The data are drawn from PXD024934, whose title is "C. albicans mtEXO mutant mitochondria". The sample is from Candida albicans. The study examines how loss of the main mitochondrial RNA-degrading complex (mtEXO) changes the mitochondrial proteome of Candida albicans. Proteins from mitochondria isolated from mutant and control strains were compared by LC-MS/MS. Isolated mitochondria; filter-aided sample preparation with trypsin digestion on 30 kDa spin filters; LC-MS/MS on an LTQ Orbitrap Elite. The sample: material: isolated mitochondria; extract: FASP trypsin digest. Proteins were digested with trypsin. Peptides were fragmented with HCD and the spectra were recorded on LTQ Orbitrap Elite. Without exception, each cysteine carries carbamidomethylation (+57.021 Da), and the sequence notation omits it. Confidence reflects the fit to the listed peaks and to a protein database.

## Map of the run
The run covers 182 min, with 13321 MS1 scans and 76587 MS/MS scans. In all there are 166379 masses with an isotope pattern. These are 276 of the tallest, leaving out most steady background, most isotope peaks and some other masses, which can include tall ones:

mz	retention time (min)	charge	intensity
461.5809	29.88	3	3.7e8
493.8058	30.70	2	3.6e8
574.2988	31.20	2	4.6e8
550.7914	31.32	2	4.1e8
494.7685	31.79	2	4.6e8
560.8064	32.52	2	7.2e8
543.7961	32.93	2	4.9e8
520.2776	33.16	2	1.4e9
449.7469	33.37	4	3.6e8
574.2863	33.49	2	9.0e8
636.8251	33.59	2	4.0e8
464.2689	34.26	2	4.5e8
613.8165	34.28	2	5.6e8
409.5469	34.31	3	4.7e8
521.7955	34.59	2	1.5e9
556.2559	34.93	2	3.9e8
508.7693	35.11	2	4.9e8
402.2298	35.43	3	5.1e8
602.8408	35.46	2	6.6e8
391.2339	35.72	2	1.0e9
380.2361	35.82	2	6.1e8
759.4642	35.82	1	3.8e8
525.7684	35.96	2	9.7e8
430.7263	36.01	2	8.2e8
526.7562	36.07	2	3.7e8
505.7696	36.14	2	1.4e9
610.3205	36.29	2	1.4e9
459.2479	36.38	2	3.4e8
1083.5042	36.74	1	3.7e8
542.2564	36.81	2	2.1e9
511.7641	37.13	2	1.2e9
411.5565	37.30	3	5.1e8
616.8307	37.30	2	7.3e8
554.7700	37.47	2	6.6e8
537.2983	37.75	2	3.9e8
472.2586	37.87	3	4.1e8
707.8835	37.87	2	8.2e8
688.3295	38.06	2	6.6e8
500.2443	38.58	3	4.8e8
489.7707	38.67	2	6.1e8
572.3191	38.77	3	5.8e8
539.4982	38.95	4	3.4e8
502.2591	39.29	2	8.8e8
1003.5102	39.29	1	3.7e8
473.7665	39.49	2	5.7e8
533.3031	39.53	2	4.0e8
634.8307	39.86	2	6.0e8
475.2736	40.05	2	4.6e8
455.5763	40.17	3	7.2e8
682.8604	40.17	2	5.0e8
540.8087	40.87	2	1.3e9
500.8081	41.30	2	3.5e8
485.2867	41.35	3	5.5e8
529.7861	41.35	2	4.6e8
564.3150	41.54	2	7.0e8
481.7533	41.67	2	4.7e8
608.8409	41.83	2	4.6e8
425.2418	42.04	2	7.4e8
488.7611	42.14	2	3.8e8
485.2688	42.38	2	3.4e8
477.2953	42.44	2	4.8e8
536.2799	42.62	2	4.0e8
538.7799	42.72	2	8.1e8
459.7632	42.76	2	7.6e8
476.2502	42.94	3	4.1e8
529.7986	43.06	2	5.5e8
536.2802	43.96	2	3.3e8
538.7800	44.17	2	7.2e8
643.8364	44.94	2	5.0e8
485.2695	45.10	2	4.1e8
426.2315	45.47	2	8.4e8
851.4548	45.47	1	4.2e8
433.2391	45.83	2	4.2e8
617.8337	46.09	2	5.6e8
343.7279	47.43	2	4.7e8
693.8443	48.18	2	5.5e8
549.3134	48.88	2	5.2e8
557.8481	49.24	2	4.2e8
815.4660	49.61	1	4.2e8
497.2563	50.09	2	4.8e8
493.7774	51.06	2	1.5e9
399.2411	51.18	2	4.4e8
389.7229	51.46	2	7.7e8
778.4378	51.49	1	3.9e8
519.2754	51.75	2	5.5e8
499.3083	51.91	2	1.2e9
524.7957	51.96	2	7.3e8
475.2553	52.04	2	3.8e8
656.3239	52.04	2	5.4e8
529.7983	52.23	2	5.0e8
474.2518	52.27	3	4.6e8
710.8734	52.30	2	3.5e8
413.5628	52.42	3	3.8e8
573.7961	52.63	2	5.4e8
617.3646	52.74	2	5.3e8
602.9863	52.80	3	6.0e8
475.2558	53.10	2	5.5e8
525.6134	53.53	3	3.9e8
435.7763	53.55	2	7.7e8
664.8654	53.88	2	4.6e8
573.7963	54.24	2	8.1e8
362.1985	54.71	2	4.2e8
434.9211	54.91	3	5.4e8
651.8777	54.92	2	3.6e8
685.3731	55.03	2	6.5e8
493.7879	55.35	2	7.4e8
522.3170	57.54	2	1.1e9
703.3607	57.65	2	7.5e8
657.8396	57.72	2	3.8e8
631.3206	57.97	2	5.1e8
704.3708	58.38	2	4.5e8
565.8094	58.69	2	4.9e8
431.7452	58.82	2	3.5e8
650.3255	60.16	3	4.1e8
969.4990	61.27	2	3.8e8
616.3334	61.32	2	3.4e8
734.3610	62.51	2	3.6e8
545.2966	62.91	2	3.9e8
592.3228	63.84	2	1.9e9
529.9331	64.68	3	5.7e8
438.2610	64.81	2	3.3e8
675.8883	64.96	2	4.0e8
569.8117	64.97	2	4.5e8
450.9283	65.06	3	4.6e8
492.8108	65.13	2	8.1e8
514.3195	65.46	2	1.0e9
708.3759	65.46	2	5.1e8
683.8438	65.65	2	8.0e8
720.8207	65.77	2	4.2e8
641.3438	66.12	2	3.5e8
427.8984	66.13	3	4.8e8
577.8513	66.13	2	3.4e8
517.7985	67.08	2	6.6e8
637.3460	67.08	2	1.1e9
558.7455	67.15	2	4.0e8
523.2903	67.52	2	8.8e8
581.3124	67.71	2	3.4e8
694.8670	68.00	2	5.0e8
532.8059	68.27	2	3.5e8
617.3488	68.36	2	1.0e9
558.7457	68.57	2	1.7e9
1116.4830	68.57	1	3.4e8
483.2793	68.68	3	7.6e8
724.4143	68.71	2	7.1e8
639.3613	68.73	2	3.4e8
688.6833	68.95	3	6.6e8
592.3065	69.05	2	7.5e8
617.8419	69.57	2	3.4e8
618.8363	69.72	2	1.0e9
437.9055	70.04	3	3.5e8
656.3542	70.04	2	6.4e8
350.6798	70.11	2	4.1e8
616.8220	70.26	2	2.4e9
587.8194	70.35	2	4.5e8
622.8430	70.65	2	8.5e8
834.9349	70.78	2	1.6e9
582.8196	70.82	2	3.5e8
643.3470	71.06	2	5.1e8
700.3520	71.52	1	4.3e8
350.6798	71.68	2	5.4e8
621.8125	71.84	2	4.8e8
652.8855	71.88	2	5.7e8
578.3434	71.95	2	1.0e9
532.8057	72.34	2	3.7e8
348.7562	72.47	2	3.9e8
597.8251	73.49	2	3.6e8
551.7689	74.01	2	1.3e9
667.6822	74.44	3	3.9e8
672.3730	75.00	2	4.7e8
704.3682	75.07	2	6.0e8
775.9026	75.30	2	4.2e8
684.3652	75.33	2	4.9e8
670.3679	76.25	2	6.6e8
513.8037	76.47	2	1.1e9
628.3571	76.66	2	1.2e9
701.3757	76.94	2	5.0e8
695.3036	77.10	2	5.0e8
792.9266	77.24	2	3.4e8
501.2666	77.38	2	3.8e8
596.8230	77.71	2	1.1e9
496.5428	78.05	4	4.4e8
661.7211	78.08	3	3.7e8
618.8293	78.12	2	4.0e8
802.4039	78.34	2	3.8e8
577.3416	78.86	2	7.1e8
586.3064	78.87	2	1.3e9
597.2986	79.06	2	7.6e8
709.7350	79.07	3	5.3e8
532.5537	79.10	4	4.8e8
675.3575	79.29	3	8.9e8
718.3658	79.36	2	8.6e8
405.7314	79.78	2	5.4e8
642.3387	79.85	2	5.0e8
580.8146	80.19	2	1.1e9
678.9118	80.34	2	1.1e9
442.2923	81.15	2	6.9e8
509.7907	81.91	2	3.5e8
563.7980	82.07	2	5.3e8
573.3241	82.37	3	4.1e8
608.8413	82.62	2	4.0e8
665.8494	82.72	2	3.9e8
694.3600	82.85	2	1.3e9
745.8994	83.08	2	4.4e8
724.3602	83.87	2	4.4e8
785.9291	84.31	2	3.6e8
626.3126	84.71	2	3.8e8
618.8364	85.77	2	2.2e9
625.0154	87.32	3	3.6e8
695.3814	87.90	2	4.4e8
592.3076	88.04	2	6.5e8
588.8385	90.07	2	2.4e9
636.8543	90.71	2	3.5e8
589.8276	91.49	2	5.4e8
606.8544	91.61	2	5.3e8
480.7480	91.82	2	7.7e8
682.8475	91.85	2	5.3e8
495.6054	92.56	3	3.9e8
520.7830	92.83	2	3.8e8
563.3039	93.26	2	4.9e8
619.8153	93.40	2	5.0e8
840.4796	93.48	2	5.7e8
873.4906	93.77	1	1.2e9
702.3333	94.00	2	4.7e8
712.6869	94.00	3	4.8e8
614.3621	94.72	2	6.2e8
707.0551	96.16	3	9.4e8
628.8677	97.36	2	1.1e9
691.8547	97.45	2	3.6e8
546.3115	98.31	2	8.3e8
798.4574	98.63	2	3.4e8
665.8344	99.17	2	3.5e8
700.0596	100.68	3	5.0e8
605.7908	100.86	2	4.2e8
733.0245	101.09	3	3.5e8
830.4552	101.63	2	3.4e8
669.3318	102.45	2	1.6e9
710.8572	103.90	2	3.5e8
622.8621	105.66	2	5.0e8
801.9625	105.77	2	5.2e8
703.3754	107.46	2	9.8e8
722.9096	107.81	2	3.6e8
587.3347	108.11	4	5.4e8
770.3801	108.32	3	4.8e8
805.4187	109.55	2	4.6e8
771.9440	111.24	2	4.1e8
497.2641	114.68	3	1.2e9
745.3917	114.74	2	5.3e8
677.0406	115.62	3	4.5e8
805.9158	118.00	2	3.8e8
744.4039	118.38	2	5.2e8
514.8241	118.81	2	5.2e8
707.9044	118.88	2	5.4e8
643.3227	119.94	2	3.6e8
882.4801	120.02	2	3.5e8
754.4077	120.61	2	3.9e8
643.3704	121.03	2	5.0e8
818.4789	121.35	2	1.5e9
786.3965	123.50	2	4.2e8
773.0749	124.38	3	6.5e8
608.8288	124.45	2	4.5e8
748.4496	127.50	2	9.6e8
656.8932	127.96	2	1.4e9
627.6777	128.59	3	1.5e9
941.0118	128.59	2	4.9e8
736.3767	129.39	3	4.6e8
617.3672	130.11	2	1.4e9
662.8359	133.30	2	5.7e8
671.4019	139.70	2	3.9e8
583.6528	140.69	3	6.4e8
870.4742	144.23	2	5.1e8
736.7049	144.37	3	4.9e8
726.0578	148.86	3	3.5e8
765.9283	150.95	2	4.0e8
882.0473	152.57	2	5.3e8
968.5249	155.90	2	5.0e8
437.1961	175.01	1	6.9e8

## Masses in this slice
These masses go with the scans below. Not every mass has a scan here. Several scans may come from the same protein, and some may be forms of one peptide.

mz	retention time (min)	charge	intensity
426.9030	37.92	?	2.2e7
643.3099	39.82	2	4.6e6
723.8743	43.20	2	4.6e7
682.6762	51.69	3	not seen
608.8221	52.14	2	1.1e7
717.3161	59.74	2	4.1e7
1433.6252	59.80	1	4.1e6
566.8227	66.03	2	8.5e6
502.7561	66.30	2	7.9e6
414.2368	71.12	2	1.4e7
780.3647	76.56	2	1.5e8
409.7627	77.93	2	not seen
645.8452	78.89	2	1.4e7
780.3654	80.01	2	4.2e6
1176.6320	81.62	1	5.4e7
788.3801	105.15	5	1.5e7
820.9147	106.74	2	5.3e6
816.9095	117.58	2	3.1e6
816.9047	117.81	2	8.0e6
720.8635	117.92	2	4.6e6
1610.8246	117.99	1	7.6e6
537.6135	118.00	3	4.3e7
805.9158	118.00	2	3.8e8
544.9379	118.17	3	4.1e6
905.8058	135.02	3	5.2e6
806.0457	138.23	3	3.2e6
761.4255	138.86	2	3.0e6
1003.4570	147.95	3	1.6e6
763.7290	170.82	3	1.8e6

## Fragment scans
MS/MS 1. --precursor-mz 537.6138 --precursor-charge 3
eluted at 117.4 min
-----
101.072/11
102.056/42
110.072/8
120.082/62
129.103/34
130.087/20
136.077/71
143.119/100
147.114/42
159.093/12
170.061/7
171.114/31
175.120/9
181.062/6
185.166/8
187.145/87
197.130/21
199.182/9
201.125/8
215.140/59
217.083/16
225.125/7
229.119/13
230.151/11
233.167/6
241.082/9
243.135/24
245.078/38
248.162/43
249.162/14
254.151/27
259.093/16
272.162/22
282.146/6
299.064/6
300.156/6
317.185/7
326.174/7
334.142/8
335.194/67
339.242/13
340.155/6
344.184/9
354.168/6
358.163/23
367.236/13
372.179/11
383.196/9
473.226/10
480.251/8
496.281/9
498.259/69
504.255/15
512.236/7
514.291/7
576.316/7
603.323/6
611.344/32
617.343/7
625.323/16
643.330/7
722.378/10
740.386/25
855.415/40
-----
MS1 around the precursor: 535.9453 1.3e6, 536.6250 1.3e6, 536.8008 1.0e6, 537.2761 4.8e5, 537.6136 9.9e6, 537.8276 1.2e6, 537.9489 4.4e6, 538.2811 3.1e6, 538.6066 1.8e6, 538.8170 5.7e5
Best hit: GLTLEEIDELYSTK
Estimated confidence: 99%
Matched peaks: 102.056 is Imm-E | 129.103 is y1-H2O | 130.087 is y1-NH3 | 136.077 is Imm-Y | 143.119 is a2 | 147.114 is y1 | 171.114 is b2 | 187.145 is internal LT-CO | 197.130 is internal LT-H2O | 201.125 is internal ID-CO | 215.140 is internal LT | 217.083 is internal DE-CO | 225.125 is internal LE-H2O | 229.119 is internal ID | 230.151 is y2-H2O | 241.082 is internal EE-H2O | 243.135 is internal LE | 245.078 is internal DE | 248.162 is y2 | 254.151 is b3-H2O | 259.093 is internal EE | 272.162 is b3 | 317.185 is y3-H2O | 326.174 is internal TLE-H2O | 335.194 is y3 | 340.155 is internal EID-H2O | 344.184 is internal TLE | 354.168 is internal LEE-H2O | 358.163 is internal EID | 367.236 is b4-H2O | 372.179 is internal LEE | 473.226 is internal TLEE | 480.251 is y4-H2O | 496.281 is b5-H2O | 498.259 is y4 | 514.291 is b5 | 611.344 is y5 | 625.323 is b6-H2O | 643.330 is b6 | 722.378 is y6-H2O | 740.386 is y6 | 855.415 is y7

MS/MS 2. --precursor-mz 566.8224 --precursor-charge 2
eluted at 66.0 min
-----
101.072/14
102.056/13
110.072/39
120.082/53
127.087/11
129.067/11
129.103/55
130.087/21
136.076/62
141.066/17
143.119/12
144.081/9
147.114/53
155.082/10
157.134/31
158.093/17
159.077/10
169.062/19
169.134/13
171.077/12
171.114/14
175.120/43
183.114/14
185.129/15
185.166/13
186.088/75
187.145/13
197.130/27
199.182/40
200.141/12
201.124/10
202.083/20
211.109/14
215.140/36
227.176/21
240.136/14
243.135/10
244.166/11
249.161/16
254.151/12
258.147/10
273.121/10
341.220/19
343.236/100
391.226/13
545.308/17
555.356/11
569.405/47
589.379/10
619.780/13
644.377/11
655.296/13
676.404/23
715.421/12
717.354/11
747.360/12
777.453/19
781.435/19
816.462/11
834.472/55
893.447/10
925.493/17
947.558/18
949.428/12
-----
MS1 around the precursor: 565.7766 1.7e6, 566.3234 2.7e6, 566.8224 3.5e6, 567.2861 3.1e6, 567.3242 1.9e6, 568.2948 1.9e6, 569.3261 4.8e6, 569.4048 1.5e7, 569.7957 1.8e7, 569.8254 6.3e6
Best hit: ANLGTSTLLSR
Estimated confidence: 99%
Matched peaks: 158.093 is a2 | 169.062 is b2-NH3 | 175.120 is y1 | 186.088 is b2 | 676.404 is y6 | 777.453 is y7 | 816.462 is y8-H2O | 834.472 is y8 | 947.558 is y9

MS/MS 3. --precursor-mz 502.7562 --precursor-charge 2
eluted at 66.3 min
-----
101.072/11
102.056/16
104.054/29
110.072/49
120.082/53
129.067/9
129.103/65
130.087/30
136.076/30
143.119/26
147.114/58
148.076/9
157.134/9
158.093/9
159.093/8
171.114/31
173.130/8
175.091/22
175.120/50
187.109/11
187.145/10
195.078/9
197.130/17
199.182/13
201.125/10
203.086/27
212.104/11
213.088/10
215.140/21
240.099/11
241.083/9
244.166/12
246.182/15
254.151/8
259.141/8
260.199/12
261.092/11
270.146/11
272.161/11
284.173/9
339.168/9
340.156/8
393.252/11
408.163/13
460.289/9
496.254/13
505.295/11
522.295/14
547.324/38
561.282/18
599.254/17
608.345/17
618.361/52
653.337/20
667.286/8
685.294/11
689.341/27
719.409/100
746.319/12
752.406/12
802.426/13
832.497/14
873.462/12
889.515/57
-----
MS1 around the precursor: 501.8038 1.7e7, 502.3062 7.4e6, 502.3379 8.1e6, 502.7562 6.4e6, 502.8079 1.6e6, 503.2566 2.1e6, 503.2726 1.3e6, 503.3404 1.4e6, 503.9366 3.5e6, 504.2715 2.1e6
Best hit: MAIQAWER
Estimated confidence: 99%
Matched peaks: 101.072 is Imm-Q | 102.056 is Imm-E | 104.054 is Imm-M | 158.093 is y1-NH3 | 159.093 is Imm-W | 175.091 is a2 | 175.120 is y1 | 203.086 is b2 | 561.282 is y4 | 689.341 is y5 | 802.426 is y6 | 873.462 is y7
Another precursor seems to contribute: IGITASALTR/2 at m/z 501.80, with 171.114 is b2 | 460.289 is y4 | 547.324 is y5 | 618.361 is y6 | 719.409 is y7 | 832.497 is y8 | 889.515 is y9

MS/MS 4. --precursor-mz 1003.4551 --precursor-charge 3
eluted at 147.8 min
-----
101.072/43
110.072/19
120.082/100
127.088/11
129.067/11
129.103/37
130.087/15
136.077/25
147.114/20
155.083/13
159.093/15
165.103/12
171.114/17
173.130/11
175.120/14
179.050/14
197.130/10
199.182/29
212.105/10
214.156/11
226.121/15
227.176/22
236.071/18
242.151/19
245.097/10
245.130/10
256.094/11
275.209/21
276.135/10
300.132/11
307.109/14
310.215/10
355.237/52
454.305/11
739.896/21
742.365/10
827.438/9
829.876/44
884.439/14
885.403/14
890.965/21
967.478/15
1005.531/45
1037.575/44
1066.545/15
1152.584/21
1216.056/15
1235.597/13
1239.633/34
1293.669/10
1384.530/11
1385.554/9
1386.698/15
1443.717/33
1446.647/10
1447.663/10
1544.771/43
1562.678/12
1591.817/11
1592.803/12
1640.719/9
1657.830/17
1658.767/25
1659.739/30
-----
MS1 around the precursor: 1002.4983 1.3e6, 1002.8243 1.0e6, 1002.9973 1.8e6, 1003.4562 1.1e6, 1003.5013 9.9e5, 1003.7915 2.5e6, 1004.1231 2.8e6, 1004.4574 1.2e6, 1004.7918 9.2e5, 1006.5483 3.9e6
Best hit: GPTNFGWDSIFQPN(deam)GFEQTYAEMDKK
Estimated confidence: 55%
Other contenders: another sequence or form (45%)
Matched peaks: 101.072 is Imm-Q | 120.082 is Imm-F | 127.088 is a2 | 129.103 is y1-H2O | 130.087 is y1-NH3 | 136.077 is Imm-Y | 147.114 is y1 | 155.083 is b2 | 159.093 is Imm-W | 275.209 is y2 | 829.876 is y14++ | 884.439 is y7 | 885.403 is y15-NH3++ | 967.478 is y8-H2O | 1446.647 is y12 | 1447.663 is b13 | 1562.678 is b14 | 1640.719 is y14-H2O | 1658.767 is y14

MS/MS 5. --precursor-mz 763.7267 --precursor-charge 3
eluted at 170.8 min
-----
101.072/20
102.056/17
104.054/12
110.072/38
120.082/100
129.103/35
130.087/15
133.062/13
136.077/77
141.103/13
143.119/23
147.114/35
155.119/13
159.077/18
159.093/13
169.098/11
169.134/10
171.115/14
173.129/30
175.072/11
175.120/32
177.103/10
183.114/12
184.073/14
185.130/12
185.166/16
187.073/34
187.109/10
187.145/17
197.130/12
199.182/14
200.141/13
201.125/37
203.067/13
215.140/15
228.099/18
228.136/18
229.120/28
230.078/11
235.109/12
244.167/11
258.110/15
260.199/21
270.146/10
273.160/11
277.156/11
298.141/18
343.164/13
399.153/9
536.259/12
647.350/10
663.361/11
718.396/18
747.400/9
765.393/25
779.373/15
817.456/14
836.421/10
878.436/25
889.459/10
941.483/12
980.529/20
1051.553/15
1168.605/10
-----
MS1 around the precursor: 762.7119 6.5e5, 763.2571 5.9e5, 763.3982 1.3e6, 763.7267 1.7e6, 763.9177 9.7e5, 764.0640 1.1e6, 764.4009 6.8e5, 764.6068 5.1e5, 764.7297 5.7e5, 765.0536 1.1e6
Best hit: DSLNDISVYLNLGHVLCDLK as its M+1 isotope
Estimated confidence: 60%
Other contenders: DSLN(deam)DISVYLNLGHVLCDLK (15%); another sequence or form (25%)
Either deamidation, or the instrument picked a heavier isotope.
Matched peaks for the leading candidate: 110.072 is Imm-H | 129.103 is y1-H2O | 130.087 is y1-NH3 | 136.077 is Imm-Y | 147.114 is y1 | 175.072 is a2 | 203.067 is b2 | 260.199 is y2 | 298.141 is b3-H2O | 343.164 is internal LND | 747.400 is y6 | 941.483 is y8 | 1168.605 is y10

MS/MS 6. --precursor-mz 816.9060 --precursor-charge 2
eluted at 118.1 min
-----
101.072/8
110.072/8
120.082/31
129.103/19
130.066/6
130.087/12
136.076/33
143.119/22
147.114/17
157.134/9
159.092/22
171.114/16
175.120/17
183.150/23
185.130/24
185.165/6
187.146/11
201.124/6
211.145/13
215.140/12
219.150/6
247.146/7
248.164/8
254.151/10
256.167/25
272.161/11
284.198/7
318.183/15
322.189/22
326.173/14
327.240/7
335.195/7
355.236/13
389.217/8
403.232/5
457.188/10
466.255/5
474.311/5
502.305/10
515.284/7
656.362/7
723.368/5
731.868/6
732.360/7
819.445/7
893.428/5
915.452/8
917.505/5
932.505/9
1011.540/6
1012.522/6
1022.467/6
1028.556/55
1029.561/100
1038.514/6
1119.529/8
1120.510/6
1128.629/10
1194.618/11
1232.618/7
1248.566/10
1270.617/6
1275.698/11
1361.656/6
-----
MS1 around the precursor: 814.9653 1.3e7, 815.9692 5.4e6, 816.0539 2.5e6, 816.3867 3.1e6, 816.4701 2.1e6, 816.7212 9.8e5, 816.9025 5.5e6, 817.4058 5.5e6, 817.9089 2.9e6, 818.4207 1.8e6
Against scan 1, this peptide measures about 21.98 Da heavier. Shared peaks include scan 1's b2, b3, y1, y2 and y3.
Best hit: GLTLEEIDELYSTK and a sodium ion in place of a proton (+21.982 Da), position not fixed by the fragments
Estimated confidence: 90%
Matched peaks: 129.103 is y1-H2O | 130.087 is y1-NH3 | 136.076 is Imm-Y | 143.119 is a2 | 147.114 is y1 | 171.114 is b2 | 248.164 is y2 | 254.151 is b3-H2O | 272.161 is b3 | 335.195 is y3 | 723.368 is y6-NH3 | 893.428 is b8 | 1022.467 is b9 | 1119.529 is y9 | 1248.566 is y10 | 1361.656 is y11

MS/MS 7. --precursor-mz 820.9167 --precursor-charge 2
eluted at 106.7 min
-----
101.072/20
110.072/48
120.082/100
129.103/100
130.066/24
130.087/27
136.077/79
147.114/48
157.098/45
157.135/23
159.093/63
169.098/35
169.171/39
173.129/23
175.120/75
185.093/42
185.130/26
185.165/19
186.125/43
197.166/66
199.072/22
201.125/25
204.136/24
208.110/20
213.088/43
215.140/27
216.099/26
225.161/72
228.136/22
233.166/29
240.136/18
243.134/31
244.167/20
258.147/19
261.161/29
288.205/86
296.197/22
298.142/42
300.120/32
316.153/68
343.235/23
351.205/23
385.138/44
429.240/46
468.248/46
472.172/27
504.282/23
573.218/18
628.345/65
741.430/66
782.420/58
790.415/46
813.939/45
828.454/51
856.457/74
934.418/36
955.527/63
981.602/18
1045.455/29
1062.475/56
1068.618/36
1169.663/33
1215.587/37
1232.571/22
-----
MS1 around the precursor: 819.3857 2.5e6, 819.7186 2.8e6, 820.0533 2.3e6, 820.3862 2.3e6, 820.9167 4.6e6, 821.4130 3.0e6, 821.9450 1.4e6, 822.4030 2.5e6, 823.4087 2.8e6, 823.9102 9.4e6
Best hit: SPDGDTLVDLPQDLR
Estimated confidence: 99%
Matched peaks: 101.072 is Imm-Q | 157.098 is a2 | 175.120 is y1 | 185.093 is b2 | 288.205 is y2 | 300.120 is b3 | 385.138 is internal PDGD | 429.240 is internal DTLV | 472.172 is b5 | 573.218 is b6 | 628.345 is y5 | 741.430 is y6 | 856.457 is y7 | 955.527 is y8 | 1068.618 is y9 | 1169.663 is y10

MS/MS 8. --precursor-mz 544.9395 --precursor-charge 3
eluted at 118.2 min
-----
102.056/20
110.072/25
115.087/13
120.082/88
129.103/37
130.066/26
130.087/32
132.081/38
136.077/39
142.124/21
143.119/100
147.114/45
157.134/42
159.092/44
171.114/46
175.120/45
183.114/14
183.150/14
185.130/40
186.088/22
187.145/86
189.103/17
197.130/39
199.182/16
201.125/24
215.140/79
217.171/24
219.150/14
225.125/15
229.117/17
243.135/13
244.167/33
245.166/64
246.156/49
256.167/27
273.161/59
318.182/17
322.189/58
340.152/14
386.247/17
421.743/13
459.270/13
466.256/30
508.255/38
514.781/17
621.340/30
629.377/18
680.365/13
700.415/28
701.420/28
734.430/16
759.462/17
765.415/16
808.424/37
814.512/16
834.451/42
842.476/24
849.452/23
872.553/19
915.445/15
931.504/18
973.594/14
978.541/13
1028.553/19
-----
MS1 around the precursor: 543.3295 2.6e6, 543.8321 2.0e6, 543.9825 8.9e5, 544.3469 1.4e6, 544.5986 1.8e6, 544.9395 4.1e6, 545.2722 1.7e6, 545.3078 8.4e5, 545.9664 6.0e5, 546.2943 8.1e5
Best hit: no confident match

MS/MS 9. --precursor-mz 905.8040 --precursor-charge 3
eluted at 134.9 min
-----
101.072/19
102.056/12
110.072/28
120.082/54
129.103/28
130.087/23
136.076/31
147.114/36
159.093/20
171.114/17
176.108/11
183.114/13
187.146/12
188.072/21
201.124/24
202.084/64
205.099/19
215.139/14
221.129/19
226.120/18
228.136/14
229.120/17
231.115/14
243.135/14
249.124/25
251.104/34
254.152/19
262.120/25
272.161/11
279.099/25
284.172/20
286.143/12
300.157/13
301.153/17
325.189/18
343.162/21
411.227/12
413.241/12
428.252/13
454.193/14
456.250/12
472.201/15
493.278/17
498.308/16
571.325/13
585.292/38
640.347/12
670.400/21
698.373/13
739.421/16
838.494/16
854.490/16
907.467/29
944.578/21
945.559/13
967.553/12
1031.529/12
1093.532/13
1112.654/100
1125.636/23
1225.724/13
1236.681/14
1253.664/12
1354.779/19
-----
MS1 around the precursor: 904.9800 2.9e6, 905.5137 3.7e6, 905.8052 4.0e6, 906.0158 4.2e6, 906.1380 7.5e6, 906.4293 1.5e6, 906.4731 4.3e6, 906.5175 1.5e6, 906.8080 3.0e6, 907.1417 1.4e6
Best hit: FTITNQSVDLDEVQGTIEQVTIHK
Estimated confidence: 90%
Matched peaks: 101.072 is Imm-Q | 102.056 is Imm-E | 110.072 is Imm-H | 120.082 is Imm-F | 129.103 is y1-H2O | 130.087 is y1-NH3 | 147.114 is y1 | 221.129 is a2 | 231.115 is b2-H2O | 249.124 is b2 | 254.152 is internal GTI-H2O | 272.161 is internal GTI | 284.172 is y2 | 498.308 is y4 | 854.490 is y7 | 967.553 is y8 | 1125.636 is y10 | 1236.681 is y11-NH3 | 1253.664 is y11

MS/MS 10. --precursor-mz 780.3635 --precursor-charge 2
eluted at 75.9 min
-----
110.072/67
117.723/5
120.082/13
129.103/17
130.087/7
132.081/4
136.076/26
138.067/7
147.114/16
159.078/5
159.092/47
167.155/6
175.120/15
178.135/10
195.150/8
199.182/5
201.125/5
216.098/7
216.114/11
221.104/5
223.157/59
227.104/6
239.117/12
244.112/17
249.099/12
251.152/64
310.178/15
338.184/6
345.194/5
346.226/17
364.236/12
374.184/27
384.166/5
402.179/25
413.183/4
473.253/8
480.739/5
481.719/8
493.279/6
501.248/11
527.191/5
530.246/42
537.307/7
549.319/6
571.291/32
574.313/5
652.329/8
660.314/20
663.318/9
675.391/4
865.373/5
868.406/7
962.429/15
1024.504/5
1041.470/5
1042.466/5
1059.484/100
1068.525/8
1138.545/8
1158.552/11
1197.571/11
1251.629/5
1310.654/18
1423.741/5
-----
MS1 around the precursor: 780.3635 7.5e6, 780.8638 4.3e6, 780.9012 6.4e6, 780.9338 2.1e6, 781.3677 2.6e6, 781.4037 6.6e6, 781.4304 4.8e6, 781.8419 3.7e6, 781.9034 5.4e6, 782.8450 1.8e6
Best hit: SAGWVPPSDEEMVR
Estimated confidence: 99%
Matched peaks: 159.078 is b2 | 159.092 is Imm-W | 175.120 is y1 | 216.098 is b3 | 374.184 is a4 | 384.166 is b4-H2O | 402.179 is b4 | 473.253 is a5 | 481.719 is y8++ | 501.248 is b5 | 530.246 is y9++ | 663.318 is y5 | 865.373 is y7 | 962.429 is y8 | 1041.470 is y9-H2O | 1042.466 is y9-NH3 | 1059.484 is y9 | 1158.552 is y10
Another precursor seems to contribute: HLIESITDDNLYK/2 at m/z 780.90, with 147.114 is y1 | 251.152 is b2 | 310.178 is y2 | 364.236 is b3 | 493.279 is b4 | 537.307 is y4 | 652.329 is y5 | 868.406 is y7 | 1024.504 is b9 | 1068.525 is y9 | 1138.545 is b10 | 1197.571 is y10 | 1251.629 is b11 | 1310.654 is y11 | 1423.741 is y12

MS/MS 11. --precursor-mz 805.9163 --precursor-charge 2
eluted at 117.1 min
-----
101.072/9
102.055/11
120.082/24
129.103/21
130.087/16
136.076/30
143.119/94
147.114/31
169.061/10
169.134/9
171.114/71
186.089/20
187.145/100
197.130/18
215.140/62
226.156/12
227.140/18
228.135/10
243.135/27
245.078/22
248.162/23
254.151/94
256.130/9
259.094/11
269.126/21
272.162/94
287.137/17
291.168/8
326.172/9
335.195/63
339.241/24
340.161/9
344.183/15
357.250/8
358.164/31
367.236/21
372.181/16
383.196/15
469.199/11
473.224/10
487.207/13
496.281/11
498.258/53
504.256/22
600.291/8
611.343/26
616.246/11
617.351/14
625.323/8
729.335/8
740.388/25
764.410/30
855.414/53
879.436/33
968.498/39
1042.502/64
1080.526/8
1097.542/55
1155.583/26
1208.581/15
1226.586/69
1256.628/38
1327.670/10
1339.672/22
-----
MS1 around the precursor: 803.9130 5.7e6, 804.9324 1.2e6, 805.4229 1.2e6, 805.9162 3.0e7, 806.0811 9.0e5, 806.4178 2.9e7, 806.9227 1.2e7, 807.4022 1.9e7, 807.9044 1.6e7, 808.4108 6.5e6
Same neutral mass as scan 1, at another charge and at about the same time. Shared peaks include that scan's b3, y1, y2, y3, y4, y5, y6 and y7.
Best hit: GLTLEEIDELYSTK
Estimated confidence: 99%
Matched peaks: 102.055 is Imm-E | 129.103 is y1-H2O | 130.087 is y1-NH3 | 136.076 is Imm-Y | 143.119 is a2 | 147.114 is y1 | 171.114 is b2 | 187.145 is internal LT-CO | 197.130 is internal LT-H2O | 215.140 is internal LT | 243.135 is internal LE | 245.078 is internal DE | 248.162 is y2 | 254.151 is b3-H2O | 259.094 is internal EE | 272.162 is b3 | 326.172 is internal TLE-H2O | 335.195 is y3 | 344.183 is internal TLE | 358.164 is internal EID | 367.236 is b4-H2O | 372.181 is internal LEE | 473.224 is internal TLEE | 487.207 is internal EEID | 496.281 is b5-H2O | 498.258 is y4 | 611.343 is y5 | 625.323 is b6-H2O | 740.388 is y6 | 855.414 is y7 | 968.498 is y8 | 1097.542 is y9 | 1208.581 is y10-H2O | 1226.586 is y10 | 1339.672 is y11

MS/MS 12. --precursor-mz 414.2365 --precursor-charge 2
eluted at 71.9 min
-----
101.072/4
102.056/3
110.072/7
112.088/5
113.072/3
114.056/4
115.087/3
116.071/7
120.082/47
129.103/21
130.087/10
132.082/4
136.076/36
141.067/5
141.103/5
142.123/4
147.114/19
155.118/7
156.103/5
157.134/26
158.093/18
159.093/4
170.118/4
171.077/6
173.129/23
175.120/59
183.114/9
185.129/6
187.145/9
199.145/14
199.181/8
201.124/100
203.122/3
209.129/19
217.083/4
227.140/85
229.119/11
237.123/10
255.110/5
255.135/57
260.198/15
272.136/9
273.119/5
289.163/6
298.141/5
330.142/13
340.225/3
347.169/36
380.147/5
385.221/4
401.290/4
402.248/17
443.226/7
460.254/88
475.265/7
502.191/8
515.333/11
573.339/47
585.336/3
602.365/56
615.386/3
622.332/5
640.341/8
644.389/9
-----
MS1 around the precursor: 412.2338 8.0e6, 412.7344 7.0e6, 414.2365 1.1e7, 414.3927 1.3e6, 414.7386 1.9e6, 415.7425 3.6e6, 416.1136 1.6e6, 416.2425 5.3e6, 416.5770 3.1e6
Best hit: no confident match

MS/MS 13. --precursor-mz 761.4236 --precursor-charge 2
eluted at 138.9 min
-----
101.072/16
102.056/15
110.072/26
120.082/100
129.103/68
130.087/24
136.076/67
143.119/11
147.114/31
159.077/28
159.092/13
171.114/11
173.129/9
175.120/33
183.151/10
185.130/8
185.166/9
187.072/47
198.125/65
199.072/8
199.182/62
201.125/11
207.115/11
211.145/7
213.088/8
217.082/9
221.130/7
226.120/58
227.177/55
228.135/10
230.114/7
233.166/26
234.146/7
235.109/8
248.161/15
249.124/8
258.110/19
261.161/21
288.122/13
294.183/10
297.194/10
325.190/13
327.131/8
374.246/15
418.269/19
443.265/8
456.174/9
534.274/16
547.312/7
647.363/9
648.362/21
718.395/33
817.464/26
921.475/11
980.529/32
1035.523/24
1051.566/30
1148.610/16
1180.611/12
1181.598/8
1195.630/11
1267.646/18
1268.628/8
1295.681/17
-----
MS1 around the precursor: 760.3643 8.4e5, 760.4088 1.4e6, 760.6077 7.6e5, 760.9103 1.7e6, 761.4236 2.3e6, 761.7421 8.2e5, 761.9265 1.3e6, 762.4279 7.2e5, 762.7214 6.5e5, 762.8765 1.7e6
Best hit: ILFLNCITEGITK
Estimated confidence: 99%
Matched peaks: 102.056 is Imm-E | 120.082 is Imm-F | 129.103 is y1-H2O | 130.087 is y1-NH3 | 147.114 is y1 | 199.182 is a2 | 227.177 is b2 | 248.161 is y2 | 288.122 is internal TEG | 374.246 is b3 | 418.269 is y4 | 547.312 is y5 | 648.362 is y6 | 921.475 is y8 | 1035.523 is y9 | 1148.610 is y10 | 1295.681 is y11

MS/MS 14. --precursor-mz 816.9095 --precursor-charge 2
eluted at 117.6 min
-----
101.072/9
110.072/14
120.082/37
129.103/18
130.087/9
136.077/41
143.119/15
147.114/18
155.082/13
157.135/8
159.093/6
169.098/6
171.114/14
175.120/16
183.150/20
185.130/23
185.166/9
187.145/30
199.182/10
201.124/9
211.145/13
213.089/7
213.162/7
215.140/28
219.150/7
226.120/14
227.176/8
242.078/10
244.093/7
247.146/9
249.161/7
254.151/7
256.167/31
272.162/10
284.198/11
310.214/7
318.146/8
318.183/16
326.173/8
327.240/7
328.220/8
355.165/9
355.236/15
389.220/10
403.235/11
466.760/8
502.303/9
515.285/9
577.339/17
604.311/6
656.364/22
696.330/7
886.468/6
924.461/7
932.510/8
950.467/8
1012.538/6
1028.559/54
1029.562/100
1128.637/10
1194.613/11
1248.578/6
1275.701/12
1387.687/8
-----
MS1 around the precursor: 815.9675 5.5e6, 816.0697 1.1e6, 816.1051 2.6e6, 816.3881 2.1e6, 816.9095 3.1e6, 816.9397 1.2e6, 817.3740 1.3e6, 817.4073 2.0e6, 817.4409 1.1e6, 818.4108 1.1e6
Best hit: GLTLEEIDELYSTK with a sodium ion in place of a proton (+21.982 Da); the site is not settled
Estimated confidence: 30%
Other contenders: another sequence or form (70%)
Matched peaks: 129.103 is y1-H2O | 130.087 is y1-NH3 | 136.077 is Imm-Y | 143.119 is a2 | 147.114 is y1 | 171.114 is b2 | 254.151 is b3-H2O | 272.162 is b3 | 950.467 is y8-H2O | 1248.578 is y10

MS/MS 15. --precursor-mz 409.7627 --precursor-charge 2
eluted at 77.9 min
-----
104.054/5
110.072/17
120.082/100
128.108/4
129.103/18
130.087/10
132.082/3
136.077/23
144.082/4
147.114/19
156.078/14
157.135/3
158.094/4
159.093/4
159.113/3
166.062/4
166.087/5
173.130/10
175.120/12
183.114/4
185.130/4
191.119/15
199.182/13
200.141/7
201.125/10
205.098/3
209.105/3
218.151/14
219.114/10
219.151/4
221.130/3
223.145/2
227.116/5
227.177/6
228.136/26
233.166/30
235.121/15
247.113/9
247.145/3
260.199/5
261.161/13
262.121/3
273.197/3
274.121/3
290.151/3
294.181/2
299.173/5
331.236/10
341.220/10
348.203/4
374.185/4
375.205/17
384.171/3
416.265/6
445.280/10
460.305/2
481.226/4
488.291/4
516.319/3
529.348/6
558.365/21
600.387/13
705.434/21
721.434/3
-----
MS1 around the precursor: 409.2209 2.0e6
Best hit: IFLNLAK
Estimated confidence: 95%
Matched peaks: 120.082 is Imm-F | 129.103 is y1-H2O | 130.087 is y1-NH3 | 147.114 is y1 | 157.135 is internal LA-CO | 185.130 is internal LA | 200.141 is y2-H2O | 201.125 is y2-NH3 | 218.151 is y2 | 223.145 is y4++ | 228.136 is internal LN | 233.166 is a2 | 261.161 is b2 | 299.173 is internal NLA | 331.236 is y3 | 341.220 is internal LNL | 375.205 is internal FLN | 445.280 is y4 | 488.291 is b4 | 558.365 is y5 | 705.434 is y6

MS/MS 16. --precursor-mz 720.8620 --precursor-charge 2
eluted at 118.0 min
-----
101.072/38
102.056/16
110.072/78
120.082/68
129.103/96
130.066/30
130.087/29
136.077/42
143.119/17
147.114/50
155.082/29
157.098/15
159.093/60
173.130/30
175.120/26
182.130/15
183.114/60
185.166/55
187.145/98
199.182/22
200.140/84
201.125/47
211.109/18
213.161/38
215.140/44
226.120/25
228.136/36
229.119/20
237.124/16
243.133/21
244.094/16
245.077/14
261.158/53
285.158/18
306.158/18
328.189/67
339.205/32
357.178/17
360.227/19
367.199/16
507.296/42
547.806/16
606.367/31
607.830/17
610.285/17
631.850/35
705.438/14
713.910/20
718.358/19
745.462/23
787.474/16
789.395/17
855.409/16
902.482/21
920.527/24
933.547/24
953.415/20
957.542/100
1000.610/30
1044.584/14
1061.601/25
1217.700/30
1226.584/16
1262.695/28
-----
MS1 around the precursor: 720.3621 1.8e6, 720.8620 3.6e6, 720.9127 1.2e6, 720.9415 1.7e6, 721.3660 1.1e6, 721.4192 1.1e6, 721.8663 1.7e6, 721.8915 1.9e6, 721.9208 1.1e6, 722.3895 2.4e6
Best hit: TLEEIDELYSTK
Estimated confidence: 45%
Other contenders: another sequence or form (55%)
Matched peaks: 102.056 is Imm-E | 129.103 is y1-H2O | 130.087 is y1-NH3 | 136.077 is Imm-Y | 147.114 is y1 | 187.145 is a2 | 215.140 is b2 | 855.409 is y7 | 1226.584 is y10

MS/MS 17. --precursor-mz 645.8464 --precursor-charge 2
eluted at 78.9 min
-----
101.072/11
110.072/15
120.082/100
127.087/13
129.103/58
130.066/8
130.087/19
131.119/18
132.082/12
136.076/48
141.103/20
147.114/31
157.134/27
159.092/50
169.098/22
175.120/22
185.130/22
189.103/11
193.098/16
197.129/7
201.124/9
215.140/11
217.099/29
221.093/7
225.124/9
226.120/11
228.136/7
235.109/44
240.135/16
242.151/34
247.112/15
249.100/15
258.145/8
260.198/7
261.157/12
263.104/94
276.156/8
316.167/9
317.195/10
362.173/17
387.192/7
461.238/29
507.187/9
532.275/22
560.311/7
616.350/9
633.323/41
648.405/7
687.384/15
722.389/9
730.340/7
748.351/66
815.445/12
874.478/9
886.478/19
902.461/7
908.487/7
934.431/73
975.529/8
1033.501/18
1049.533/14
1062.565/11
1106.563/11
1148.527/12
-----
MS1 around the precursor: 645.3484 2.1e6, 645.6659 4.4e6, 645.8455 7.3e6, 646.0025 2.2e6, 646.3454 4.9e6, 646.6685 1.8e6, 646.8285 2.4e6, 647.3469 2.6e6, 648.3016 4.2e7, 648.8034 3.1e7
Best hit: ALGYAQAALDAAR
Estimated confidence: 99%
Matched peaks: 101.072 is Imm-Q | 136.076 is Imm-Y | 157.134 is a2 | 175.120 is y1 | 185.130 is b2 | 242.151 is b3 | 317.195 is y3 | 616.350 is y6 | 687.384 is y7 | 815.445 is y8 | 886.478 is y9 | 1106.563 is y11

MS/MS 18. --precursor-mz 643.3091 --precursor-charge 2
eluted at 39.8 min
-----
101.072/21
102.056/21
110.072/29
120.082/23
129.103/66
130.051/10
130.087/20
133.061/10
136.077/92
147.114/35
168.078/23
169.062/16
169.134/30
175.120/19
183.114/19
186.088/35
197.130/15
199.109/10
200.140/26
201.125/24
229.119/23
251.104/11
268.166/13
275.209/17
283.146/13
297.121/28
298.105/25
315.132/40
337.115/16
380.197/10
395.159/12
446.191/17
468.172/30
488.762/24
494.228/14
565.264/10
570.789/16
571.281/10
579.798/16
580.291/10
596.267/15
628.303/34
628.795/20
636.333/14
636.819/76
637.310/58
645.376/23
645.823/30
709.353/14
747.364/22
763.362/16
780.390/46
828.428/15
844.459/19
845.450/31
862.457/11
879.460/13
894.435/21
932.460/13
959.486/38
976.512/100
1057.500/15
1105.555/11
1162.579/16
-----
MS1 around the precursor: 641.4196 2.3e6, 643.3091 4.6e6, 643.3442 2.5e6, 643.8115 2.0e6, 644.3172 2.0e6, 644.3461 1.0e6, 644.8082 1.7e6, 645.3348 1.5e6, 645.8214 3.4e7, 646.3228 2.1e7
Best hit: LDYFNENDKK
Estimated confidence: 99%
Matched peaks: 102.056 is Imm-E | 120.082 is Imm-F | 129.103 is y1-H2O | 130.087 is y1-NH3 | 136.077 is Imm-Y | 147.114 is y1 | 201.125 is a2 | 229.119 is b2 | 275.209 is y2 | 747.364 is y6 | 894.435 is y7 | 1057.500 is y8

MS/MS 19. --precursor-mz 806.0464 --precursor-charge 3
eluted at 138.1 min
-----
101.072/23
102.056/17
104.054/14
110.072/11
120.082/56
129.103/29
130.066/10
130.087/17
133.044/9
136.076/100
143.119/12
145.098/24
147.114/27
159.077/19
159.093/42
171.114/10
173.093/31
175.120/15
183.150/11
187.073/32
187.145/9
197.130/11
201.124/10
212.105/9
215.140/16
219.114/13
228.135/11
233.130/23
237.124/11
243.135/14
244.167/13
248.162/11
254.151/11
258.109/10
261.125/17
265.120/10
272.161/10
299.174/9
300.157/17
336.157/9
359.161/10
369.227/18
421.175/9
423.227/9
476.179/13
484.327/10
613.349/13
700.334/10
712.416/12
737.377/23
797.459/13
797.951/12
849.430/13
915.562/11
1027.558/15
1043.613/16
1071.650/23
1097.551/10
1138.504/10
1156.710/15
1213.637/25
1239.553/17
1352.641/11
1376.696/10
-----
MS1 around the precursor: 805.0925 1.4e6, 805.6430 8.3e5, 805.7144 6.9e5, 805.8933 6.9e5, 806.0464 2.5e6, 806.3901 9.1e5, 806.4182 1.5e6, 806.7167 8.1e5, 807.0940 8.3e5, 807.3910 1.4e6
Best hit: DALETYEQLLTECPHYFSAK as its M+1 isotope
Estimated confidence: 85%
Other contenders: another sequence or form (15%)
Matched peaks: 101.072 is Imm-Q | 102.056 is Imm-E | 110.072 is Imm-H | 120.082 is Imm-F | 129.103 is y1-H2O | 130.087 is y1-NH3 | 133.044 is Imm-C(cam) | 136.076 is Imm-Y | 147.114 is y1 | 159.077 is a2 | 187.073 is b2 | 201.124 is y2-NH3 | 272.161 is a3 | 300.157 is b3 | 421.175 is internal YEQ | 849.430 is y7 | 1138.504 is y9 | 1239.553 is y10 | 1352.641 is y11

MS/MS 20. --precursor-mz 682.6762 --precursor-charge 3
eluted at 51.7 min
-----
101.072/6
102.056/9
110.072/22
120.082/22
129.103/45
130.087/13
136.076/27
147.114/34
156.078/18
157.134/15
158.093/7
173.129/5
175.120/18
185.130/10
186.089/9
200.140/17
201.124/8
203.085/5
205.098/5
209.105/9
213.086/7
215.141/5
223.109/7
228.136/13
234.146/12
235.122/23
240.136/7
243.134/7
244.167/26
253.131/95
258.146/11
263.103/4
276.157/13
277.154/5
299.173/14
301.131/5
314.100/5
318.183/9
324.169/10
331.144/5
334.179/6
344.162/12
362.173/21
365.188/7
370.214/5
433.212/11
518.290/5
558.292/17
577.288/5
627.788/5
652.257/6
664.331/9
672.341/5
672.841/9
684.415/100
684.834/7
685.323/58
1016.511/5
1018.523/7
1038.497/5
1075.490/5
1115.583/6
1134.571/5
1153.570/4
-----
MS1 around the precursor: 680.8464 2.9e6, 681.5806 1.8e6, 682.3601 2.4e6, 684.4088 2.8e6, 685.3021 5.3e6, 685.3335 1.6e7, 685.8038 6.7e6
Best hit: LANALEETKENNAEIEEK as its M+1 isotope
Estimated confidence: 99%
Matched peaks: 102.056 is Imm-E | 129.103 is y1-H2O | 130.087 is y1-NH3 | 147.114 is y1 | 157.134 is a2 | 185.130 is b2 | 258.146 is y2-H2O | 276.157 is y2 | 299.173 is b3 | 324.169 is y5++ | 370.214 is b4 | 518.290 is y4 | 664.331 is b12++ | 1075.490 is y9

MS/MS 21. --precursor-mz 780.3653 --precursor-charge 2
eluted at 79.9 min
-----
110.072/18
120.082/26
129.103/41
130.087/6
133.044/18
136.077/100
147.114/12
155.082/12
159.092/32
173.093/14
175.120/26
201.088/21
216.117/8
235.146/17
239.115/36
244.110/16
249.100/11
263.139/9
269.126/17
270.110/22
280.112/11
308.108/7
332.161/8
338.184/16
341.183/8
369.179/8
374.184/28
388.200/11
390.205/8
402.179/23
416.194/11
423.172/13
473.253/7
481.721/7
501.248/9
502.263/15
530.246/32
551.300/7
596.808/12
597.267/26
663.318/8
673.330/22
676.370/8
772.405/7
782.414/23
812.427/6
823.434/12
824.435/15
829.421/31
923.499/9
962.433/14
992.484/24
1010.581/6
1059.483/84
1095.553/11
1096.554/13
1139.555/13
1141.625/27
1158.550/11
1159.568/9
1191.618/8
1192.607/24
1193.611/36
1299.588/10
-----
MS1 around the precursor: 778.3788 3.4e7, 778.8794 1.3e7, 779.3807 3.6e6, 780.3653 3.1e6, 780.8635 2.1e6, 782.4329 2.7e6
Same precursor as scan 10, but 4 min later. The peaks in common include that scan's b5, y1, y5, y8, y8++, y9, y9++ and y10.
Best hit: SAGWVPPSDEEMVR
Estimated confidence: 90%
Matched peaks: 159.092 is Imm-W | 175.120 is y1 | 374.184 is a4 | 388.200 is y3-NH3 | 402.179 is b4 | 473.253 is a5 | 481.721 is y8++ | 501.248 is b5 | 530.246 is y9++ | 663.318 is y5 | 962.433 is y8 | 1059.483 is y9 | 1158.550 is y10

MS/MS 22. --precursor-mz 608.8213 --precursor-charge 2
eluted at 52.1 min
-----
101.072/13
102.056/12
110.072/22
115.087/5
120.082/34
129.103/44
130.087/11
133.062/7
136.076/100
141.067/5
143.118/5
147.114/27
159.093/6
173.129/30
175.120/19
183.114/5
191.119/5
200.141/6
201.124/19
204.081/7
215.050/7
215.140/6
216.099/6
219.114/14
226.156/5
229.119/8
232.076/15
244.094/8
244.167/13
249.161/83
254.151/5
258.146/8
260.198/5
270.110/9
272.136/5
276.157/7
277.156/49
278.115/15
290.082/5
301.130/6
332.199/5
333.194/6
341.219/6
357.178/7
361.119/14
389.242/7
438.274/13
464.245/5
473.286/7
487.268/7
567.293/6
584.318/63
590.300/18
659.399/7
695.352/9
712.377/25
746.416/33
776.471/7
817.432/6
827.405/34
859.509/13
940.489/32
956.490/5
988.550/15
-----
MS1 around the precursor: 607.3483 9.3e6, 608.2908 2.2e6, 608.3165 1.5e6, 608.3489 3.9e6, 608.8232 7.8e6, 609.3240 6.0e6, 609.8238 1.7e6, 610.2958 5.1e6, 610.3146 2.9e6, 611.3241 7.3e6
Best hit: LYIDQPGGPTR
Estimated confidence: 99%
Matched peaks: 101.072 is Imm-Q | 136.076 is Imm-Y | 175.120 is y1 | 201.124 is internal ID-CO | 216.099 is internal DQ-CO | 229.119 is internal ID | 244.094 is internal DQ | 249.161 is a2 | 277.156 is b2 | 357.178 is internal IDQ | 487.268 is y5 | 567.293 is y6-NH3 | 584.318 is y6 | 695.352 is y7-NH3 | 712.377 is y7 | 827.405 is y8 | 940.489 is y9

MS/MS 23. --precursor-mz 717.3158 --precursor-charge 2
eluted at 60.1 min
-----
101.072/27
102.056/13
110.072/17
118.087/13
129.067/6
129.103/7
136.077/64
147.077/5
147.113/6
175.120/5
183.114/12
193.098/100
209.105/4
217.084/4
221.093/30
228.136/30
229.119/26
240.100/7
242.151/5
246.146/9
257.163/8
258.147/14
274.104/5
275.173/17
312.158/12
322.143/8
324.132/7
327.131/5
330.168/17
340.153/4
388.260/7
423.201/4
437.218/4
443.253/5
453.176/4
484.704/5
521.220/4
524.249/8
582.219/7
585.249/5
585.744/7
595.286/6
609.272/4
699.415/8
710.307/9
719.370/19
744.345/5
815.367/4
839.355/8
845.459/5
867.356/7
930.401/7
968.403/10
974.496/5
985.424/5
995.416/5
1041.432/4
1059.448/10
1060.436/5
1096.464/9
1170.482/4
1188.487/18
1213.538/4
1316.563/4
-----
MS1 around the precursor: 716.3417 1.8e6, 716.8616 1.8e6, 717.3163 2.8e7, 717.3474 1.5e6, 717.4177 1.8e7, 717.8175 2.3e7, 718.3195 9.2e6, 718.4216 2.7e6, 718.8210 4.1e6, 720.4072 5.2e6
Best hit: GYTGDIHADEEQV
Estimated confidence: 99%
Matched peaks: 101.072 is Imm-Q | 102.056 is Imm-E | 110.072 is Imm-H | 118.087 is y1 | 136.077 is Imm-Y | 193.098 is a2 | 209.105 is internal HA | 221.093 is b2 | 228.136 is y2-H2O | 229.119 is y2-NH3 | 246.146 is y2 | 274.104 is internal TGD | 322.143 is b3 | 324.132 is internal HAD | 423.201 is internal GDIH | 437.218 is internal DIHA | 453.176 is internal HADE | 521.220 is b10-H2O++ | 585.744 is b11-H2O++ | 744.345 is b7 | 815.367 is b8 | 930.401 is b9 | 1041.432 is b10-H2O | 1059.448 is b10 | 1170.482 is b11-H2O | 1188.487 is b11 | 1213.538 is y11 | 1316.563 is b12

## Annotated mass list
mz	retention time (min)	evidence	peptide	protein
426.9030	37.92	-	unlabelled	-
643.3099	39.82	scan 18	LDYFNENDKK	CTR9
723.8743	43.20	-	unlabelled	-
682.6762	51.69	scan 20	LANALEETKENNAEIEEK as its M+1 isotope	CTR9
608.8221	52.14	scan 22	LYIDQPGGPTR	HGT6
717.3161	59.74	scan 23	GYTGDIHADEEQV	HGT6
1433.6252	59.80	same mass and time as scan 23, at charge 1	GYTGDIHADEEQV	HGT6
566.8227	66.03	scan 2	ANLGTSTLLSR	CTR9
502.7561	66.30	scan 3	MAIQAWER	CTR9
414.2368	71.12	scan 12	unlabelled	-
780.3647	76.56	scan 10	SAGWVPPSDEEMVR	HGT6
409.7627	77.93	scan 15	IFLNLAK	CTR9
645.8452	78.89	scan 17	ALGYAQAALDAAR	CTR9
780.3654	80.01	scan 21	SAGWVPPSDEEMVR	HGT6
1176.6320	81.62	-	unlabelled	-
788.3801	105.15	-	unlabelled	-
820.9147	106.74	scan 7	SPDGDTLVDLPQDLR	CTR9
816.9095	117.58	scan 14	GLTLEEIDELYSTK with a sodium ion in place of a proton (+21.982 Da) (unlocalised) (only a guess)	HGT6, if the peptide is right
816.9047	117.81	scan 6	GLTLEEIDELYSTK and a sodium ion in place of a proton (+21.982 Da), position not fixed by the fragments	HGT6
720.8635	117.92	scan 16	TLEEIDELYSTK (only a guess)	HGT6, if the peptide is right
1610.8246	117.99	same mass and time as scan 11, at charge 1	GLTLEEIDELYSTK	HGT6
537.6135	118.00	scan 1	GLTLEEIDELYSTK	HGT6
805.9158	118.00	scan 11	GLTLEEIDELYSTK	HGT6
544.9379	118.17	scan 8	unlabelled	-
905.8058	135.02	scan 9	FTITNQSVDLDEVQGTIEQVTIHK	HAM1
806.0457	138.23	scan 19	DALETYEQLLTECPHYFSAK as its M+1 isotope	CTR9
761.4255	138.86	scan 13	ILFLNCITEGITK	CTR9
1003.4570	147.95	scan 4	GPTNFGWDSIFQPN(deam)GFEQTYAEMDKK (uncertain)	HAM1, if the peptide is right
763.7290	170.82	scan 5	DSLNDISVYLNLGHVLCDLK as its M+1 isotope (uncertain)	CTR9, if the peptide is right

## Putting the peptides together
- Scans 1, 6, 10, 11, 21, 22 and 23: 4 peptides of Hexose transporter (HGT6, Q5AD47). These scans cover residues 397-407, 503-516, 522-535 and 538-550 of its 550 residues. Scans 14 and 16 may belong here too.
- Scans 2, 3, 7, 13, 15, 17, 18, 19 and 20: 9 peptides of RNA polymerase-associated protein CTR9 (CTR9, A0A1D8PQM5). These scans cover residues 87-96, 234-241, 254-260, 548-562, 580-599, 602-614, 813-825 and 896-924 of its 1091 residues. Scan 5 may belong here too.